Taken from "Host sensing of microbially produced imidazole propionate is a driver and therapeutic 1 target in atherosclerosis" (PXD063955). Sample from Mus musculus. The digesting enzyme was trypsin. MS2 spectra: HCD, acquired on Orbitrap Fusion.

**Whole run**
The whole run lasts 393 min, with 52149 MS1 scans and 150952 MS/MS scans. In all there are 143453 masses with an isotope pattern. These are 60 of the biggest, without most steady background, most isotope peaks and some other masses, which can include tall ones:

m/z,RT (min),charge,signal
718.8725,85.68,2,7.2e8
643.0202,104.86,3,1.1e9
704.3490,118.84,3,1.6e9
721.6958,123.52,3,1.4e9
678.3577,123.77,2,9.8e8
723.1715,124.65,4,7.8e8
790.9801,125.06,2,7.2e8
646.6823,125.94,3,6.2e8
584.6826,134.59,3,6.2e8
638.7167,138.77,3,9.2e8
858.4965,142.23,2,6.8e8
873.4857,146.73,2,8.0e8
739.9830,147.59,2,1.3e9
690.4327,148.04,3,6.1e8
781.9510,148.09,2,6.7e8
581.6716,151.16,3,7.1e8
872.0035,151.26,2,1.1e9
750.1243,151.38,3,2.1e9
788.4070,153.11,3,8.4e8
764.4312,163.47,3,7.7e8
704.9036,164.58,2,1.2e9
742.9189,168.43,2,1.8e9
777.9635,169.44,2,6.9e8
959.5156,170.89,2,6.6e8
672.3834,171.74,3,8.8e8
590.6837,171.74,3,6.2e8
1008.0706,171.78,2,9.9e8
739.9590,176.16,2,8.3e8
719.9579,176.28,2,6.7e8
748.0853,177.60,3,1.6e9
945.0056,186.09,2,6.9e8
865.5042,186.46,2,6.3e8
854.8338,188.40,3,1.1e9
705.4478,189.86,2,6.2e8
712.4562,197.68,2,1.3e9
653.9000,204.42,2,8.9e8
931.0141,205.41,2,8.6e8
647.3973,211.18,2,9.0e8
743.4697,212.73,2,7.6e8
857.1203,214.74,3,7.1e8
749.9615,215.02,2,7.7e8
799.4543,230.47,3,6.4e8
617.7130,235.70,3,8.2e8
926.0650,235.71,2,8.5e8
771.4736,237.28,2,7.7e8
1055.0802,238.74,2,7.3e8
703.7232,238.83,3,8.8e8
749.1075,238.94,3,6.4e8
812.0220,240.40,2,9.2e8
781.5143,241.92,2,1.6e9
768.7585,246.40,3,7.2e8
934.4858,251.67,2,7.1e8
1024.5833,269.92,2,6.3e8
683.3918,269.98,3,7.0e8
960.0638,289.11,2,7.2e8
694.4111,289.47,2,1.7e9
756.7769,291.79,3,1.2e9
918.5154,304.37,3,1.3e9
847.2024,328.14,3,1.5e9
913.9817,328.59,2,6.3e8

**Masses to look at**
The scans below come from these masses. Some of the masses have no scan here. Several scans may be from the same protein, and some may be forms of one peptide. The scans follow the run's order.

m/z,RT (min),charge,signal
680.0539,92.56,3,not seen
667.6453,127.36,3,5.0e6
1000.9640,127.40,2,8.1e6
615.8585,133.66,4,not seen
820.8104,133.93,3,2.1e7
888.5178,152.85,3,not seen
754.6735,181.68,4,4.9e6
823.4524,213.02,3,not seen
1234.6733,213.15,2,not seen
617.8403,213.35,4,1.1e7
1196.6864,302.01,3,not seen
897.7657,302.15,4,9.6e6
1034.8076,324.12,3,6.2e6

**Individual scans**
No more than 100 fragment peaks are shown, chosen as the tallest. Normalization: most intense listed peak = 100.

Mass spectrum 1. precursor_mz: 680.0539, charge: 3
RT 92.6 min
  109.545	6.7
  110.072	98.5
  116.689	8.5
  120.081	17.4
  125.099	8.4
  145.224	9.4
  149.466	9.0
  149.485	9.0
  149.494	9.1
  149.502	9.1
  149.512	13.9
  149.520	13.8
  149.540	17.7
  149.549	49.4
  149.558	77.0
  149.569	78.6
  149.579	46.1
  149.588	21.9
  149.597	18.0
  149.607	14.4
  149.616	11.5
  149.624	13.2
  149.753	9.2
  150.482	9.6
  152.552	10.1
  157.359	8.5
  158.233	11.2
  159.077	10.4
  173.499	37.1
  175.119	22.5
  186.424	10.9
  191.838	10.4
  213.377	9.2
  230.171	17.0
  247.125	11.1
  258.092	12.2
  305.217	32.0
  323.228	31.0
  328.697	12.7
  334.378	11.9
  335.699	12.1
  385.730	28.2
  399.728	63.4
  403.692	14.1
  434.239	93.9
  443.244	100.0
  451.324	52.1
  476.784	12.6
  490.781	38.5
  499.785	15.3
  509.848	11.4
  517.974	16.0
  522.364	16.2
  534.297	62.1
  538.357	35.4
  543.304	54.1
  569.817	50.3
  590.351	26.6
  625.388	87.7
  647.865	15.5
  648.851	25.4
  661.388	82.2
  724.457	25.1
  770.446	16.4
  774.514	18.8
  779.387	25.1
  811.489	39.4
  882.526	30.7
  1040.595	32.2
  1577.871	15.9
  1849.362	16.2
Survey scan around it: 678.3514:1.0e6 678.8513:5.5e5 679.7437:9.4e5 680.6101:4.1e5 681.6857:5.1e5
First choice: (tmtpro)-VEGAHSLSAASVSSK(tmtpro)
Confidence: confident, 99%
Close rivals: none found
Source protein: OTU domain-containing protein 4 (Otud4, B2RRE7)
Fragment ions: immonium H = 110.072, SA internal = 159.077, whole tag = 305.217, b5(2+) = 399.728, b6-H2O(2+) = 434.239, b6(2+) = 443.244, y1 = 451.324, b7-H2O(2+) = 490.781, b7(2+) = 499.785, b8-H2O(2+) = 534.297, y2 = 538.357, b8(2+) = 543.304, b9-H2O(2+) = 569.817, b3 = 590.351, y3 = 625.388, b11-H2O(2+) = 648.851, b4 = 661.388, y4 = 724.457, y5 = 811.489, y6 = 882.526, y8 = 1040.595

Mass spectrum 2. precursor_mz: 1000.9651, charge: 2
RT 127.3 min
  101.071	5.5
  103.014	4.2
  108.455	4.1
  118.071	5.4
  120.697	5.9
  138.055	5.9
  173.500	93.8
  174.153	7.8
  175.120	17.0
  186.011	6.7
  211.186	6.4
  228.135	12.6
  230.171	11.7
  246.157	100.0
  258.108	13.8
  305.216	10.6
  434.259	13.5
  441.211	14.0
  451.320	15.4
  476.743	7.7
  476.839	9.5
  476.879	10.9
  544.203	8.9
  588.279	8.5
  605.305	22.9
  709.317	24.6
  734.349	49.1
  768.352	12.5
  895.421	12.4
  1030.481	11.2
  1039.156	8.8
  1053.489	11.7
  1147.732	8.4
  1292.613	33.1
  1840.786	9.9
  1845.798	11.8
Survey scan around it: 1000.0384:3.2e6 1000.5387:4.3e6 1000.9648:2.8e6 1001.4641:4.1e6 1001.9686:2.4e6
First choice: (tmtpro)-EC(cam)DSVSAVDEFPDAR
Confidence: confident, 99%
Close rivals: none found
Source protein: OTU domain-containing protein 4 (Otud4, B2RRE7)
Fragment ions: y1 = 175.120, y2 = 246.157, whole tag = 305.216, b1 = 434.259, y4-NH3 = 441.211, y5-NH3 = 588.279, y5 = 605.305, b3 = 709.317, y6 = 734.349, b5 = 895.421, b7 = 1053.489, y12 = 1292.613

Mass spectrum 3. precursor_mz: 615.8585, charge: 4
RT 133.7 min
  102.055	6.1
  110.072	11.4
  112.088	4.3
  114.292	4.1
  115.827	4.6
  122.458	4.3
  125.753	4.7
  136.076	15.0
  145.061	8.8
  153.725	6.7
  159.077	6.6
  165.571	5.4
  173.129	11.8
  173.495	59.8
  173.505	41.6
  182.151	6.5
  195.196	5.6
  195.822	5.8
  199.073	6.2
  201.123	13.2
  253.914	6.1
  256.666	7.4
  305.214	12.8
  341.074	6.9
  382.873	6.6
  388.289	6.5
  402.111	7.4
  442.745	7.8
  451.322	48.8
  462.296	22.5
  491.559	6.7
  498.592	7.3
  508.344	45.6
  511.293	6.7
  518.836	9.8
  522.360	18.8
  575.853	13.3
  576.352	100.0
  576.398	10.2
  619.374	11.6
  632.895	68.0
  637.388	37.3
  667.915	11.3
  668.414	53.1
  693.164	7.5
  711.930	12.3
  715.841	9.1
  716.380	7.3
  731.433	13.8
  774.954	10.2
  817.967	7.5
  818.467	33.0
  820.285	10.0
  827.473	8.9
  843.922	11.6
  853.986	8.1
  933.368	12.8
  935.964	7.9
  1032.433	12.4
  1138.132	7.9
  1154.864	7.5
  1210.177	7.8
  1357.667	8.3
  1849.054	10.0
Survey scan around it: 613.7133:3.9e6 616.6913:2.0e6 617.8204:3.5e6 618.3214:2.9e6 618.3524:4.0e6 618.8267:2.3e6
First choice: (tmtpro)-K(tmtpro)ADIDLASGSSAVEGK(tmtpro)
Confidence: confident, 99%
Close rivals: none found
Source protein: OTU domain-containing protein 4 (Otud4, B2RRE7)
Fragment ions: immonium E = 102.055, SG internal = 145.061, AS internal = 159.077, whole tag = 305.214, y1 = 451.322, b3(2+) = 462.296, y2 = 508.344, b4(2+) = 518.836, b5(2+) = 576.352, y3-H2O = 619.374, b6(2+) = 632.895, y3 = 637.388, b7(2+) = 668.414, b8(2+) = 711.930, b9-H2O(2+) = 731.433, b10-H2O(2+) = 774.954, b11-H2O(2+) = 818.467, b11(2+) = 827.473, b12-H2O(2+) = 853.986

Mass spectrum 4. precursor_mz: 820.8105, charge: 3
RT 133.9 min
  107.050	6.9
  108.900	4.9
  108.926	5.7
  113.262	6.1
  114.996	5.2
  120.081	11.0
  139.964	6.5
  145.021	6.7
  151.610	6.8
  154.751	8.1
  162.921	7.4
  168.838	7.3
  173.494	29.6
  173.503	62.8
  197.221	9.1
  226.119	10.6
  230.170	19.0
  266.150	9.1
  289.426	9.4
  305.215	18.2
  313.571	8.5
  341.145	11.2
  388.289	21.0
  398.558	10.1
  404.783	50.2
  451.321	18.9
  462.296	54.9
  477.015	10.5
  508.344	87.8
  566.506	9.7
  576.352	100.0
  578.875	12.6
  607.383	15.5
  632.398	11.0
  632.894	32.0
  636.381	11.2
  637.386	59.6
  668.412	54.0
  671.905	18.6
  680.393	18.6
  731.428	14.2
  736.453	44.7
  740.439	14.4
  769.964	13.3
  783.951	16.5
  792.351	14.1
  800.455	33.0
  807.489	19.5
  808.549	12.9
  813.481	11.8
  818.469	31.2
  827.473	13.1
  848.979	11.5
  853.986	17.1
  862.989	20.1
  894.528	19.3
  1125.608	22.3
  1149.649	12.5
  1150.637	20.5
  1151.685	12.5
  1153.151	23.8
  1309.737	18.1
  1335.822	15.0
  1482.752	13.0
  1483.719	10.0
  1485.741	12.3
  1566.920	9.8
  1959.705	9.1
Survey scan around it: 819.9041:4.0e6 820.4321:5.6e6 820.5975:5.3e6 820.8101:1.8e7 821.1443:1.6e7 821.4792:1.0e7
Same neutral mass as scan 3, at another charge and at about the same time. Shared peaks include scan 3's b3(2+), b5(2+), b6(2+), b7(2+), b11(2+), y1, y2 and y3.
First choice: (tmtpro)-K(tmtpro)ADIDLASGSSAVEGK(tmtpro)
Confidence: confident, 99%
Close rivals: none found
Source protein: OTU domain-containing protein 4 (Otud4, B2RRE7)
Fragment ions: whole tag = 305.215, b2(2+) = 404.783, y1 = 451.321, b3(2+) = 462.296, y2 = 508.344, b5(2+) = 576.352, b6(2+) = 632.894, y3 = 637.386, b7(2+) = 668.412, b9-H2O(2+) = 731.428, y4 = 736.453, b9(2+) = 740.439, b10(2+) = 783.951, y5 = 807.489, b2 = 808.549, b11-H2O(2+) = 818.469, b11(2+) = 827.473, b12-H2O(2+) = 853.986, b12(2+) = 862.989, y6 = 894.528, y9 = 1125.608, b5 = 1151.685, y11 = 1309.737, b7 = 1335.822, b10 = 1566.920

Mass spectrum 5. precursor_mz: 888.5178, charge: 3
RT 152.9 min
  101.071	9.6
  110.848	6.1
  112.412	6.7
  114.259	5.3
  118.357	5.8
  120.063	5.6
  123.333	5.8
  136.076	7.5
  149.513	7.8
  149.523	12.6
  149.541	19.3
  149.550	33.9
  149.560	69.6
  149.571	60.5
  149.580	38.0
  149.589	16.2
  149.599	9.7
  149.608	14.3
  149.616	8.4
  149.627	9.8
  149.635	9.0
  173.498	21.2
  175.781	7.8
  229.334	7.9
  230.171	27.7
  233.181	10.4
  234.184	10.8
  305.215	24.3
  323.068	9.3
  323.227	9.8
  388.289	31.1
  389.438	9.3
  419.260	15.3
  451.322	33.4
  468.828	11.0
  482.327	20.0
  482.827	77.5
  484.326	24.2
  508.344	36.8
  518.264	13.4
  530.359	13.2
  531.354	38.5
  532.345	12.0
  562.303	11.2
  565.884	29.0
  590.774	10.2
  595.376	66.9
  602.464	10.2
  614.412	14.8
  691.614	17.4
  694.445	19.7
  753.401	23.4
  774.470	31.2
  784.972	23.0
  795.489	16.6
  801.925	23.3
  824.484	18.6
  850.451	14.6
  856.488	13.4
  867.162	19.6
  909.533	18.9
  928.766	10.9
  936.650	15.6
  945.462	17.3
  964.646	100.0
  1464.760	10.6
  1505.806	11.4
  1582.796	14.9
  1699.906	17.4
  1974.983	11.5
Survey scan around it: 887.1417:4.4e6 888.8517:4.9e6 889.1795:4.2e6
First choice: (tmtpro)-NLK(tmtpro)PPPPESWNTVSGK(tmtpro)
Confidence: confident, 99%
Close rivals: none found
Source protein: OTU domain-containing protein 4 (Otud4, B2RRE7)
Fragment ions: whole tag = 305.215, b1 = 419.260, y1 = 451.322, b3(2+) = 482.827, y2 = 508.344, PPPPE internal = 518.264, b4(2+) = 531.354, b2 = 532.345, y3 = 595.376, y4 = 694.445, y11(2+) = 753.401, b9(2+) = 784.972, y5 = 795.489, y12(2+) = 801.925, y13(2+) = 850.451, y6 = 909.533, a3 = 936.650, b3 = 964.646, y11 = 1505.806, y13 = 1699.906

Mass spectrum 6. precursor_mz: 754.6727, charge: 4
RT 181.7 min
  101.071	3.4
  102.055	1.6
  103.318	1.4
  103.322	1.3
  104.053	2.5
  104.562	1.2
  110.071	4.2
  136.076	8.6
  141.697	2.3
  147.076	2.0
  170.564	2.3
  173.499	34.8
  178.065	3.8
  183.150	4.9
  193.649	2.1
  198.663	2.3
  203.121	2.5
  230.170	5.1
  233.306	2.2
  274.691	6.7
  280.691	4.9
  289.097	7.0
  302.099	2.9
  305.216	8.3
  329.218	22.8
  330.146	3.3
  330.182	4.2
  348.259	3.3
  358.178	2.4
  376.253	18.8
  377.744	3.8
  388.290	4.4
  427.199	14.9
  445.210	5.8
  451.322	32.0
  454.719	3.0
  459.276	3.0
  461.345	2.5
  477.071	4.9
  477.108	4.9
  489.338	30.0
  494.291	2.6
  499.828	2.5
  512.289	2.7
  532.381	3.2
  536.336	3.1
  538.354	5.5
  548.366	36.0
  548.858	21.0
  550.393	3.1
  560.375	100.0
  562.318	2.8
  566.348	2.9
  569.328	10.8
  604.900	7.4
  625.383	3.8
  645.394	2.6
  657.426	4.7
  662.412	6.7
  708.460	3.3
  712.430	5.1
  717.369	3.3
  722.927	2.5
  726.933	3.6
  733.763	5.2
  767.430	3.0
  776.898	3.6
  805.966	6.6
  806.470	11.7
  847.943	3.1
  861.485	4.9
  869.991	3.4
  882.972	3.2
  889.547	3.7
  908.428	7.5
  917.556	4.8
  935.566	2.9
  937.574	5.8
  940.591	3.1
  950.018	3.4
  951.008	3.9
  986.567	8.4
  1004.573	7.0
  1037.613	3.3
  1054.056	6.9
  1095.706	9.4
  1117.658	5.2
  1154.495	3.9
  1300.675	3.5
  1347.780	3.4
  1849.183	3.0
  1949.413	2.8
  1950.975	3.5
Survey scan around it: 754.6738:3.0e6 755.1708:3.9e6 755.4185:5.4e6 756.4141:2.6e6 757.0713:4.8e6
First choice: (tmtpro)-AIAPPYSLC(cam)QTGEDLPK(tmtpro)DK(tmtpro)
Confidence: confident, 99%
Close rivals: none found
Source protein: OTU domain-containing protein 4 (Otud4, B2RRE7)
Fragment ions: immonium Q = 101.071, immonium E = 102.055, immonium Y = 136.076, C(cam)Q internal = 289.097, GED internal = 302.099, whole tag = 305.216, a1 = 348.259, PPY internal = 358.178, b1 = 376.253, PPYS internal = 445.210, y1 = 451.322, a2 = 461.345, b2 = 489.338, y3(2+) = 499.828, a3 = 532.381, b3 = 560.375, y2 = 566.348, y5(2+) = 604.900, PK(tmtpro)D internal = 645.394, b4 = 657.426, y6(2+) = 662.412, y7(2+) = 726.933, y9(2+) = 805.966, y9(2+)+i = 806.470, y10-NH3(2+) = 861.485, y10(2+) = 869.991, a6 = 889.547, b6 = 917.556, y11(2+) = 950.018, b7-H2O = 986.567, b7 = 1004.573, y4 = 1095.706, b8 = 1117.658

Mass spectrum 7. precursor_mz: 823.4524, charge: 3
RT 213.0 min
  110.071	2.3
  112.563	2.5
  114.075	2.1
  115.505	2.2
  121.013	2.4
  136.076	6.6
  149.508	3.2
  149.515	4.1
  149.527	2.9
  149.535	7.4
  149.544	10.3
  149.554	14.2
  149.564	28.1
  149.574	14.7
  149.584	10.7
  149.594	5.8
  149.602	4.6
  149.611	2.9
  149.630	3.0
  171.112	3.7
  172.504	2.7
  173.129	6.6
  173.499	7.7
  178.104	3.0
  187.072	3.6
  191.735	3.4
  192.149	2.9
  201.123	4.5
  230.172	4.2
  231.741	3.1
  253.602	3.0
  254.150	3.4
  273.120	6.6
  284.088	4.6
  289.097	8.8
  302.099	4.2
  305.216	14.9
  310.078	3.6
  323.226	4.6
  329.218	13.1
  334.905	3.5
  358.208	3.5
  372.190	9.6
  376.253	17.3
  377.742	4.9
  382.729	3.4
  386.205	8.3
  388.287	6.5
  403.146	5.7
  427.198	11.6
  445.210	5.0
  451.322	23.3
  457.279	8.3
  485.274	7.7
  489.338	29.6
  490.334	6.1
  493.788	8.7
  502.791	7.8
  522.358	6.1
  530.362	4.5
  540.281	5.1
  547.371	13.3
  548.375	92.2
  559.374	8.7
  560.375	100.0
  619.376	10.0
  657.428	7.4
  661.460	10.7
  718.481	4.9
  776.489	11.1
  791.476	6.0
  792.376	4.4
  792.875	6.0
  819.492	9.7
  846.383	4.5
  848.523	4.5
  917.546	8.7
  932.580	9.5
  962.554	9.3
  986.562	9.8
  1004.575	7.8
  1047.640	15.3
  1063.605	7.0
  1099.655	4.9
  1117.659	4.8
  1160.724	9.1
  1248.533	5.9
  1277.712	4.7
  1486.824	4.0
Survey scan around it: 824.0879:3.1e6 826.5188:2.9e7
Against scan 6, this peptide measures about 547.33 Da lighter. Recurring here: scan 6's b1, b2, b3, b4, b6, b7, b8 and y1. Shifted by that mass: scan 6's y4 to 548.375 (y2 here).
First choice: (tmtpro)-AIAPPYSLC(cam)QTGEDLPK(tmtpro)
Confidence: confident, 99%
Close rivals: none found
Source protein: OTU domain-containing protein 4 (Otud4, B2RRE7)
Fragment ions: immonium Y = 136.076, SL-CO internal = 173.129, GE internal = 187.072, SL internal = 201.123, GED-H2O internal = 284.088, C(cam)Q internal = 289.097, GED internal = 302.099, whole tag = 305.216, b1 = 376.253, TGED internal = 403.146, PPYS internal = 445.210, y1 = 451.322, b2 = 489.338, y2-H2O = 530.362, y2 = 548.375, b3 = 560.375, b4 = 657.428, y3 = 661.460, y4 = 776.489, b6 = 917.546, y6 = 962.554, b7-H2O = 986.562, b7 = 1004.575, y7 = 1063.605, b8-H2O = 1099.655, b8 = 1117.659

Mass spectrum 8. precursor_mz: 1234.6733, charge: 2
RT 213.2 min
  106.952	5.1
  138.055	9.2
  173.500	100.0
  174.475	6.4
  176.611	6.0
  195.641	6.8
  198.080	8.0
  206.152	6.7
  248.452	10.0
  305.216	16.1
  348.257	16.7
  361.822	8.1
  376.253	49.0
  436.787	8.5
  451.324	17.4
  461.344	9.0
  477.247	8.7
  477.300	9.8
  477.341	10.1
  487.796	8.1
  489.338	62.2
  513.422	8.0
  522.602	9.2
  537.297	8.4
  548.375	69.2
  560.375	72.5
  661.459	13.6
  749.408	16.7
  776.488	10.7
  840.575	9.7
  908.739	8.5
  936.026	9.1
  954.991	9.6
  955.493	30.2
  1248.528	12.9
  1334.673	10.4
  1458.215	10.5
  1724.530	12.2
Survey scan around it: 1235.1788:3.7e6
The same neutral mass as scan 7, at another charge and at about the same time. Recurring here: that scan's b1, b2, b3, y1, y2, y3 and y4.
First choice: (tmtpro)-AIAPPYSLC(cam)QTGEDLPK(tmtpro)
Confidence: fairly confident, 90%
Close rivals: none found
Source protein: OTU domain-containing protein 4 (Otud4, B2RRE7)
Fragment ions: whole tag = 305.216, a1 = 348.257, b1 = 376.253, y1 = 451.324, a2 = 461.344, b2 = 489.338, y2 = 548.375, b3 = 560.375, y3 = 661.459, y4 = 776.488, y14(2+) = 954.991, y9-NH3 = 1334.673

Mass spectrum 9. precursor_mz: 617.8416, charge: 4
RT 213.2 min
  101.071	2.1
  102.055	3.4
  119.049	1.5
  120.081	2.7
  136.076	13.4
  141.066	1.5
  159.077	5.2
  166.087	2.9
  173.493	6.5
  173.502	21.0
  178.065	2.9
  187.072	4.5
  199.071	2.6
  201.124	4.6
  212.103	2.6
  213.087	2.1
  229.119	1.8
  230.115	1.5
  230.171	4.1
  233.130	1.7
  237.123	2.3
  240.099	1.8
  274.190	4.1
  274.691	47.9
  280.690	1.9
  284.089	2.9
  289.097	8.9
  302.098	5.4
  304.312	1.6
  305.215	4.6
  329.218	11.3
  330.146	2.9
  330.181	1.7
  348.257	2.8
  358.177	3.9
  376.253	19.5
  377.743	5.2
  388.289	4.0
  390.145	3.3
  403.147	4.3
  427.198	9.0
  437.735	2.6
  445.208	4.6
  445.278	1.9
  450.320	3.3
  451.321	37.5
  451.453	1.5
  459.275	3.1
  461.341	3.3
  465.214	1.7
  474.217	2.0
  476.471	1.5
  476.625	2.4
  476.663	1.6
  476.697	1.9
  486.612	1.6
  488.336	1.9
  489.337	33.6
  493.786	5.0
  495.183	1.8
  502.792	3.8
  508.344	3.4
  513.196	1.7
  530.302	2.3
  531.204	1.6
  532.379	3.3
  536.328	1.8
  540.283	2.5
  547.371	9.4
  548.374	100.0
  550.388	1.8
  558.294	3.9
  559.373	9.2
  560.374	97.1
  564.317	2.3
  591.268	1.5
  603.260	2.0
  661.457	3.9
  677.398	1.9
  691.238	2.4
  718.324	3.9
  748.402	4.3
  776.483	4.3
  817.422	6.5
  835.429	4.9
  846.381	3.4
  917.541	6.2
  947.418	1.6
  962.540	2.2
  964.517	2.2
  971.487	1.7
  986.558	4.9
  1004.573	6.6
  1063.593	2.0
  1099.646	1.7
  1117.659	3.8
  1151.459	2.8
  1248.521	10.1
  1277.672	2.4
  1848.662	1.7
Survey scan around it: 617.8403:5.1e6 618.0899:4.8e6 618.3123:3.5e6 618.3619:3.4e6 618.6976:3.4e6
Same neutral mass as scan 7, at another charge and at about the same time. Shared peaks include that scan's b7, b8, y1, y2, y3, y4, y6 and y7.
First choice: (tmtpro)-AIAPPYSLC(cam)QTGEDLPK(tmtpro)
Confidence: confident, 99%
Close rivals: none found
Source protein: OTU domain-containing protein 4 (Otud4, B2RRE7)
Fragment ions: immonium Q = 101.071, immonium E = 102.055, immonium Y = 136.076, TG-H2O internal = 141.066, TG internal = 159.077, GE internal = 187.072, SL internal = 201.124, QT-H2O internal = 212.103, DL internal = 229.119, QT internal = 230.115, y2(2+) = 274.691, GED-H2O internal = 284.089, C(cam)Q internal = 289.097, GED internal = 302.098, whole tag = 305.215, a1 = 348.257, PPY internal = 358.177, b1 = 376.253, C(cam)QT internal = 390.145, TGED internal = 403.147, PPYS internal = 445.208, y1 = 451.321, a2 = 461.341, b2 = 489.337, a3 = 532.379, y2 = 548.374, PPYSL internal = 558.294, b3 = 560.374, y3 = 661.457, PPYSLC(cam) internal = 718.324, y4 = 776.483, b6 = 917.541, y6 = 962.540, b7-H2O = 986.558, b7 = 1004.573, y7 = 1063.593, b8-H2O = 1099.646, b8 = 1117.659

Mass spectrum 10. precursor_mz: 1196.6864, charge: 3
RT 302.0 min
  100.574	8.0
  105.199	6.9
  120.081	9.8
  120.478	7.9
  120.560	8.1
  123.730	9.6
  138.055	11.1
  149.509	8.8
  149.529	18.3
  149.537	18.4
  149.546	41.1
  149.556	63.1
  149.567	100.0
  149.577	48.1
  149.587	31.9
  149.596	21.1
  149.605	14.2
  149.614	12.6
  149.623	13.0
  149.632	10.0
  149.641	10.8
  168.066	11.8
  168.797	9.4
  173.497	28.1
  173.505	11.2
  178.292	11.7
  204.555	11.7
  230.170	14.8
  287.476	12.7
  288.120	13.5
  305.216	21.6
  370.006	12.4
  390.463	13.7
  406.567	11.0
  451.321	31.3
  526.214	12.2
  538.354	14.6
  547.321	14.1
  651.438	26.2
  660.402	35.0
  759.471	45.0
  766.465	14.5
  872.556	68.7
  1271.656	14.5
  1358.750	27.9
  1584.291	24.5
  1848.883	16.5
First choice: (tmtpro)-QNIVLPPDDK(tmtpro)GELDLPLENLDLSK(tmtpro)
Confidence: fairly confident, 90%
Close rivals: none found
Source protein: OTU domain-containing protein 4 (Otud4, B2RRE7)
Fragment ions: whole tag = 305.216, y1 = 451.321, y2 = 538.354, b2 = 547.321, y3 = 651.438, b3 = 660.402, b4 = 759.471, y4 = 766.465, b5 = 872.556, y19(2+) = 1358.750

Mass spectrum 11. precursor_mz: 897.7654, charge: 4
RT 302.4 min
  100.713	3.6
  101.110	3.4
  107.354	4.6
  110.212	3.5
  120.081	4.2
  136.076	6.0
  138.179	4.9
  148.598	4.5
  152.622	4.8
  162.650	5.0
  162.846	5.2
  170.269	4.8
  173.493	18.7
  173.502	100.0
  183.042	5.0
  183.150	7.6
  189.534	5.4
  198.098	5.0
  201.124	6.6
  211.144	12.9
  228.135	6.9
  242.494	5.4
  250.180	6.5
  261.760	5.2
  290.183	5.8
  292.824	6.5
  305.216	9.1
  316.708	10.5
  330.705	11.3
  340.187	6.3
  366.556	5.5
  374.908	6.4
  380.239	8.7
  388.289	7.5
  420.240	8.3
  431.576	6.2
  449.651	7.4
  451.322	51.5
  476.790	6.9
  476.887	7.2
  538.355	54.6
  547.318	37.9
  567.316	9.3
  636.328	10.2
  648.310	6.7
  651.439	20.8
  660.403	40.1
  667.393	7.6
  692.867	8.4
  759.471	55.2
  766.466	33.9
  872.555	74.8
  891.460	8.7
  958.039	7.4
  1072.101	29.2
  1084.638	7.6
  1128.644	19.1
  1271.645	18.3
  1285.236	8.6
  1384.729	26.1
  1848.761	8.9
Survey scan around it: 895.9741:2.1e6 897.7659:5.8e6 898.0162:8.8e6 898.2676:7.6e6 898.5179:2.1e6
Same neutral mass as scan 10, in a different charge state and at about the same time. The peaks in common include scan 10's b2, b3, b4, b5, y1, y2, y3 and y4.
First choice: (tmtpro)-QNIVLPPDDK(tmtpro)GELDLPLENLDLSK(tmtpro)
Confidence: fairly confident, 90%
Close rivals: none found
Source protein: OTU domain-containing protein 4 (Otud4, B2RRE7)
Fragment ions: LP-CO internal = 183.150, LS internal = 201.124, LP internal = 211.144, NI internal = 228.135, whole tag = 305.216, PLE internal = 340.187, y1 = 451.322, y2 = 538.355, b2 = 547.318, PLENL internal = 567.316, y3 = 651.439, b3 = 660.403, b4 = 759.471, y4 = 766.466, b5 = 872.555, b12(2+) = 958.039, b14(2+) = 1072.101, b15(2+) = 1128.644

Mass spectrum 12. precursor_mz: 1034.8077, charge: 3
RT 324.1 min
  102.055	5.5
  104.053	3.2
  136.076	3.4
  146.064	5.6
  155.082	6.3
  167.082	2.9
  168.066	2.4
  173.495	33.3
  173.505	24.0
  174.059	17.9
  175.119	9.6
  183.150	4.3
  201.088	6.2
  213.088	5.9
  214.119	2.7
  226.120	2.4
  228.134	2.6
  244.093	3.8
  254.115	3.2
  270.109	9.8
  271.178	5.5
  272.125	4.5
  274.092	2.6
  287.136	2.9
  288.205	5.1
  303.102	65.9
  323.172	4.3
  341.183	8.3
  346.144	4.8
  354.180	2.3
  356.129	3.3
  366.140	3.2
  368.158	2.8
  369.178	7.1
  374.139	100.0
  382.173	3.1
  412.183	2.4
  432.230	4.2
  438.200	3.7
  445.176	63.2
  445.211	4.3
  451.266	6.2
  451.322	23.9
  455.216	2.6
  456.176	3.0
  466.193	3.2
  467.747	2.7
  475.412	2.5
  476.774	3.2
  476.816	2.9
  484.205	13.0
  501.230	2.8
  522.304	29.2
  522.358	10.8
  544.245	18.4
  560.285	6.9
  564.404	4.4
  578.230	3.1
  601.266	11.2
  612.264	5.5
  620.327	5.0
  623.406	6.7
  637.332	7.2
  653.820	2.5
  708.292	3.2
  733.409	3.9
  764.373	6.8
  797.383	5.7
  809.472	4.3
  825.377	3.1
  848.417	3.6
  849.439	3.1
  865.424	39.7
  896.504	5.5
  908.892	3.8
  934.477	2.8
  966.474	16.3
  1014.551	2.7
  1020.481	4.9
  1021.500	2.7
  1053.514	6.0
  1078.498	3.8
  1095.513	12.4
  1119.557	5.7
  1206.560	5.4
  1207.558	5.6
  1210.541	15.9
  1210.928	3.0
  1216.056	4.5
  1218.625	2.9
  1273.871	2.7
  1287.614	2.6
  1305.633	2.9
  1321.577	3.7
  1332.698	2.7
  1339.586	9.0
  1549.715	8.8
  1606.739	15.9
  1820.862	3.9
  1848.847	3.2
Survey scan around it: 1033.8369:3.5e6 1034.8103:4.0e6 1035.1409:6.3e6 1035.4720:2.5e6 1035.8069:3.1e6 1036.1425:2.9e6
First choice: (ac)-MEAAVGAPDGVDQGGVGPLEDETPMDAYLR
Confidence: confident, 99%
Close rivals: none found
Source protein: OTU domain-containing protein 4 (Otud4, B2RRE7)
Fragment ions: immonium E = 102.055, immonium M = 104.053, immonium Y = 136.076, a1 = 146.064, GP internal = 155.082, b1 = 174.059, y1 = 175.119, EA internal = 201.088, PD internal = 213.088, GGV internal = 214.119, GAP internal = 226.120, AVG internal = 228.134, DQ internal = 244.093, EAA-H2O internal = 254.115, PDG internal = 270.109, y2-NH3 = 271.178, EAA internal = 272.125, y2 = 288.205, b2 = 303.102, a3 = 346.144, b3-H2O = 356.129, PDGV internal = 369.178, b3 = 374.139, b4 = 445.176, y3 = 451.266, PLED internal = 455.216, PDGVD internal = 484.205, y4 = 522.304, b5 = 544.245, PMDAY internal = 578.230, b6 = 601.266, PDGVDQ internal = 612.264, y5 = 637.332, y7 = 865.424, y8 = 966.474, y9-NH3 = 1078.498, y9 = 1095.513, y23-NH3(2+) = 1207.558, y10 = 1210.541, y23(2+) = 1216.056, y11-H2O = 1321.577, y11 = 1339.586, y13 = 1549.715, y14 = 1606.739

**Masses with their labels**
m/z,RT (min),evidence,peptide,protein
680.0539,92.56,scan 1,(tmtpro)-VEGAHSLSAASVSSK(tmtpro),Otud4
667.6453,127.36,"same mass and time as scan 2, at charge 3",(tmtpro)-EC(cam)DSVSAVDEFPDAR,Otud4
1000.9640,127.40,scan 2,(tmtpro)-EC(cam)DSVSAVDEFPDAR,Otud4
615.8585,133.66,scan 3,(tmtpro)-K(tmtpro)ADIDLASGSSAVEGK(tmtpro),Otud4
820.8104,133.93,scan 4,(tmtpro)-K(tmtpro)ADIDLASGSSAVEGK(tmtpro),Otud4
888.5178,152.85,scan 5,(tmtpro)-NLK(tmtpro)PPPPESWNTVSGK(tmtpro),Otud4
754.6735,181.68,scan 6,(tmtpro)-AIAPPYSLC(cam)QTGEDLPK(tmtpro)DK(tmtpro),Otud4
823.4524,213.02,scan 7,(tmtpro)-AIAPPYSLC(cam)QTGEDLPK(tmtpro),Otud4
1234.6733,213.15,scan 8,(tmtpro)-AIAPPYSLC(cam)QTGEDLPK(tmtpro),Otud4
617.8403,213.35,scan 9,(tmtpro)-AIAPPYSLC(cam)QTGEDLPK(tmtpro),Otud4
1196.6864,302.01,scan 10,(tmtpro)-QNIVLPPDDK(tmtpro)GELDLPLENLDLSK(tmtpro),Otud4
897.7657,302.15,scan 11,(tmtpro)-QNIVLPPDDK(tmtpro)GELDLPLENLDLSK(tmtpro),Otud4
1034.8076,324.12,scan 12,(ac)-MEAAVGAPDGVDQGGVGPLEDETPMDAYLR,Otud4

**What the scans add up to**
- Scans 1, 2, 3, 4, 5, 6, 7, 8, 9, 10, 11 and 12: 8 peptides of OTU domain-containing protein 4 (Otud4, B2RRE7). These scans cover residues 1-30, 327-342, 673-691, 873-926 and 939-954 of its 1107 residues.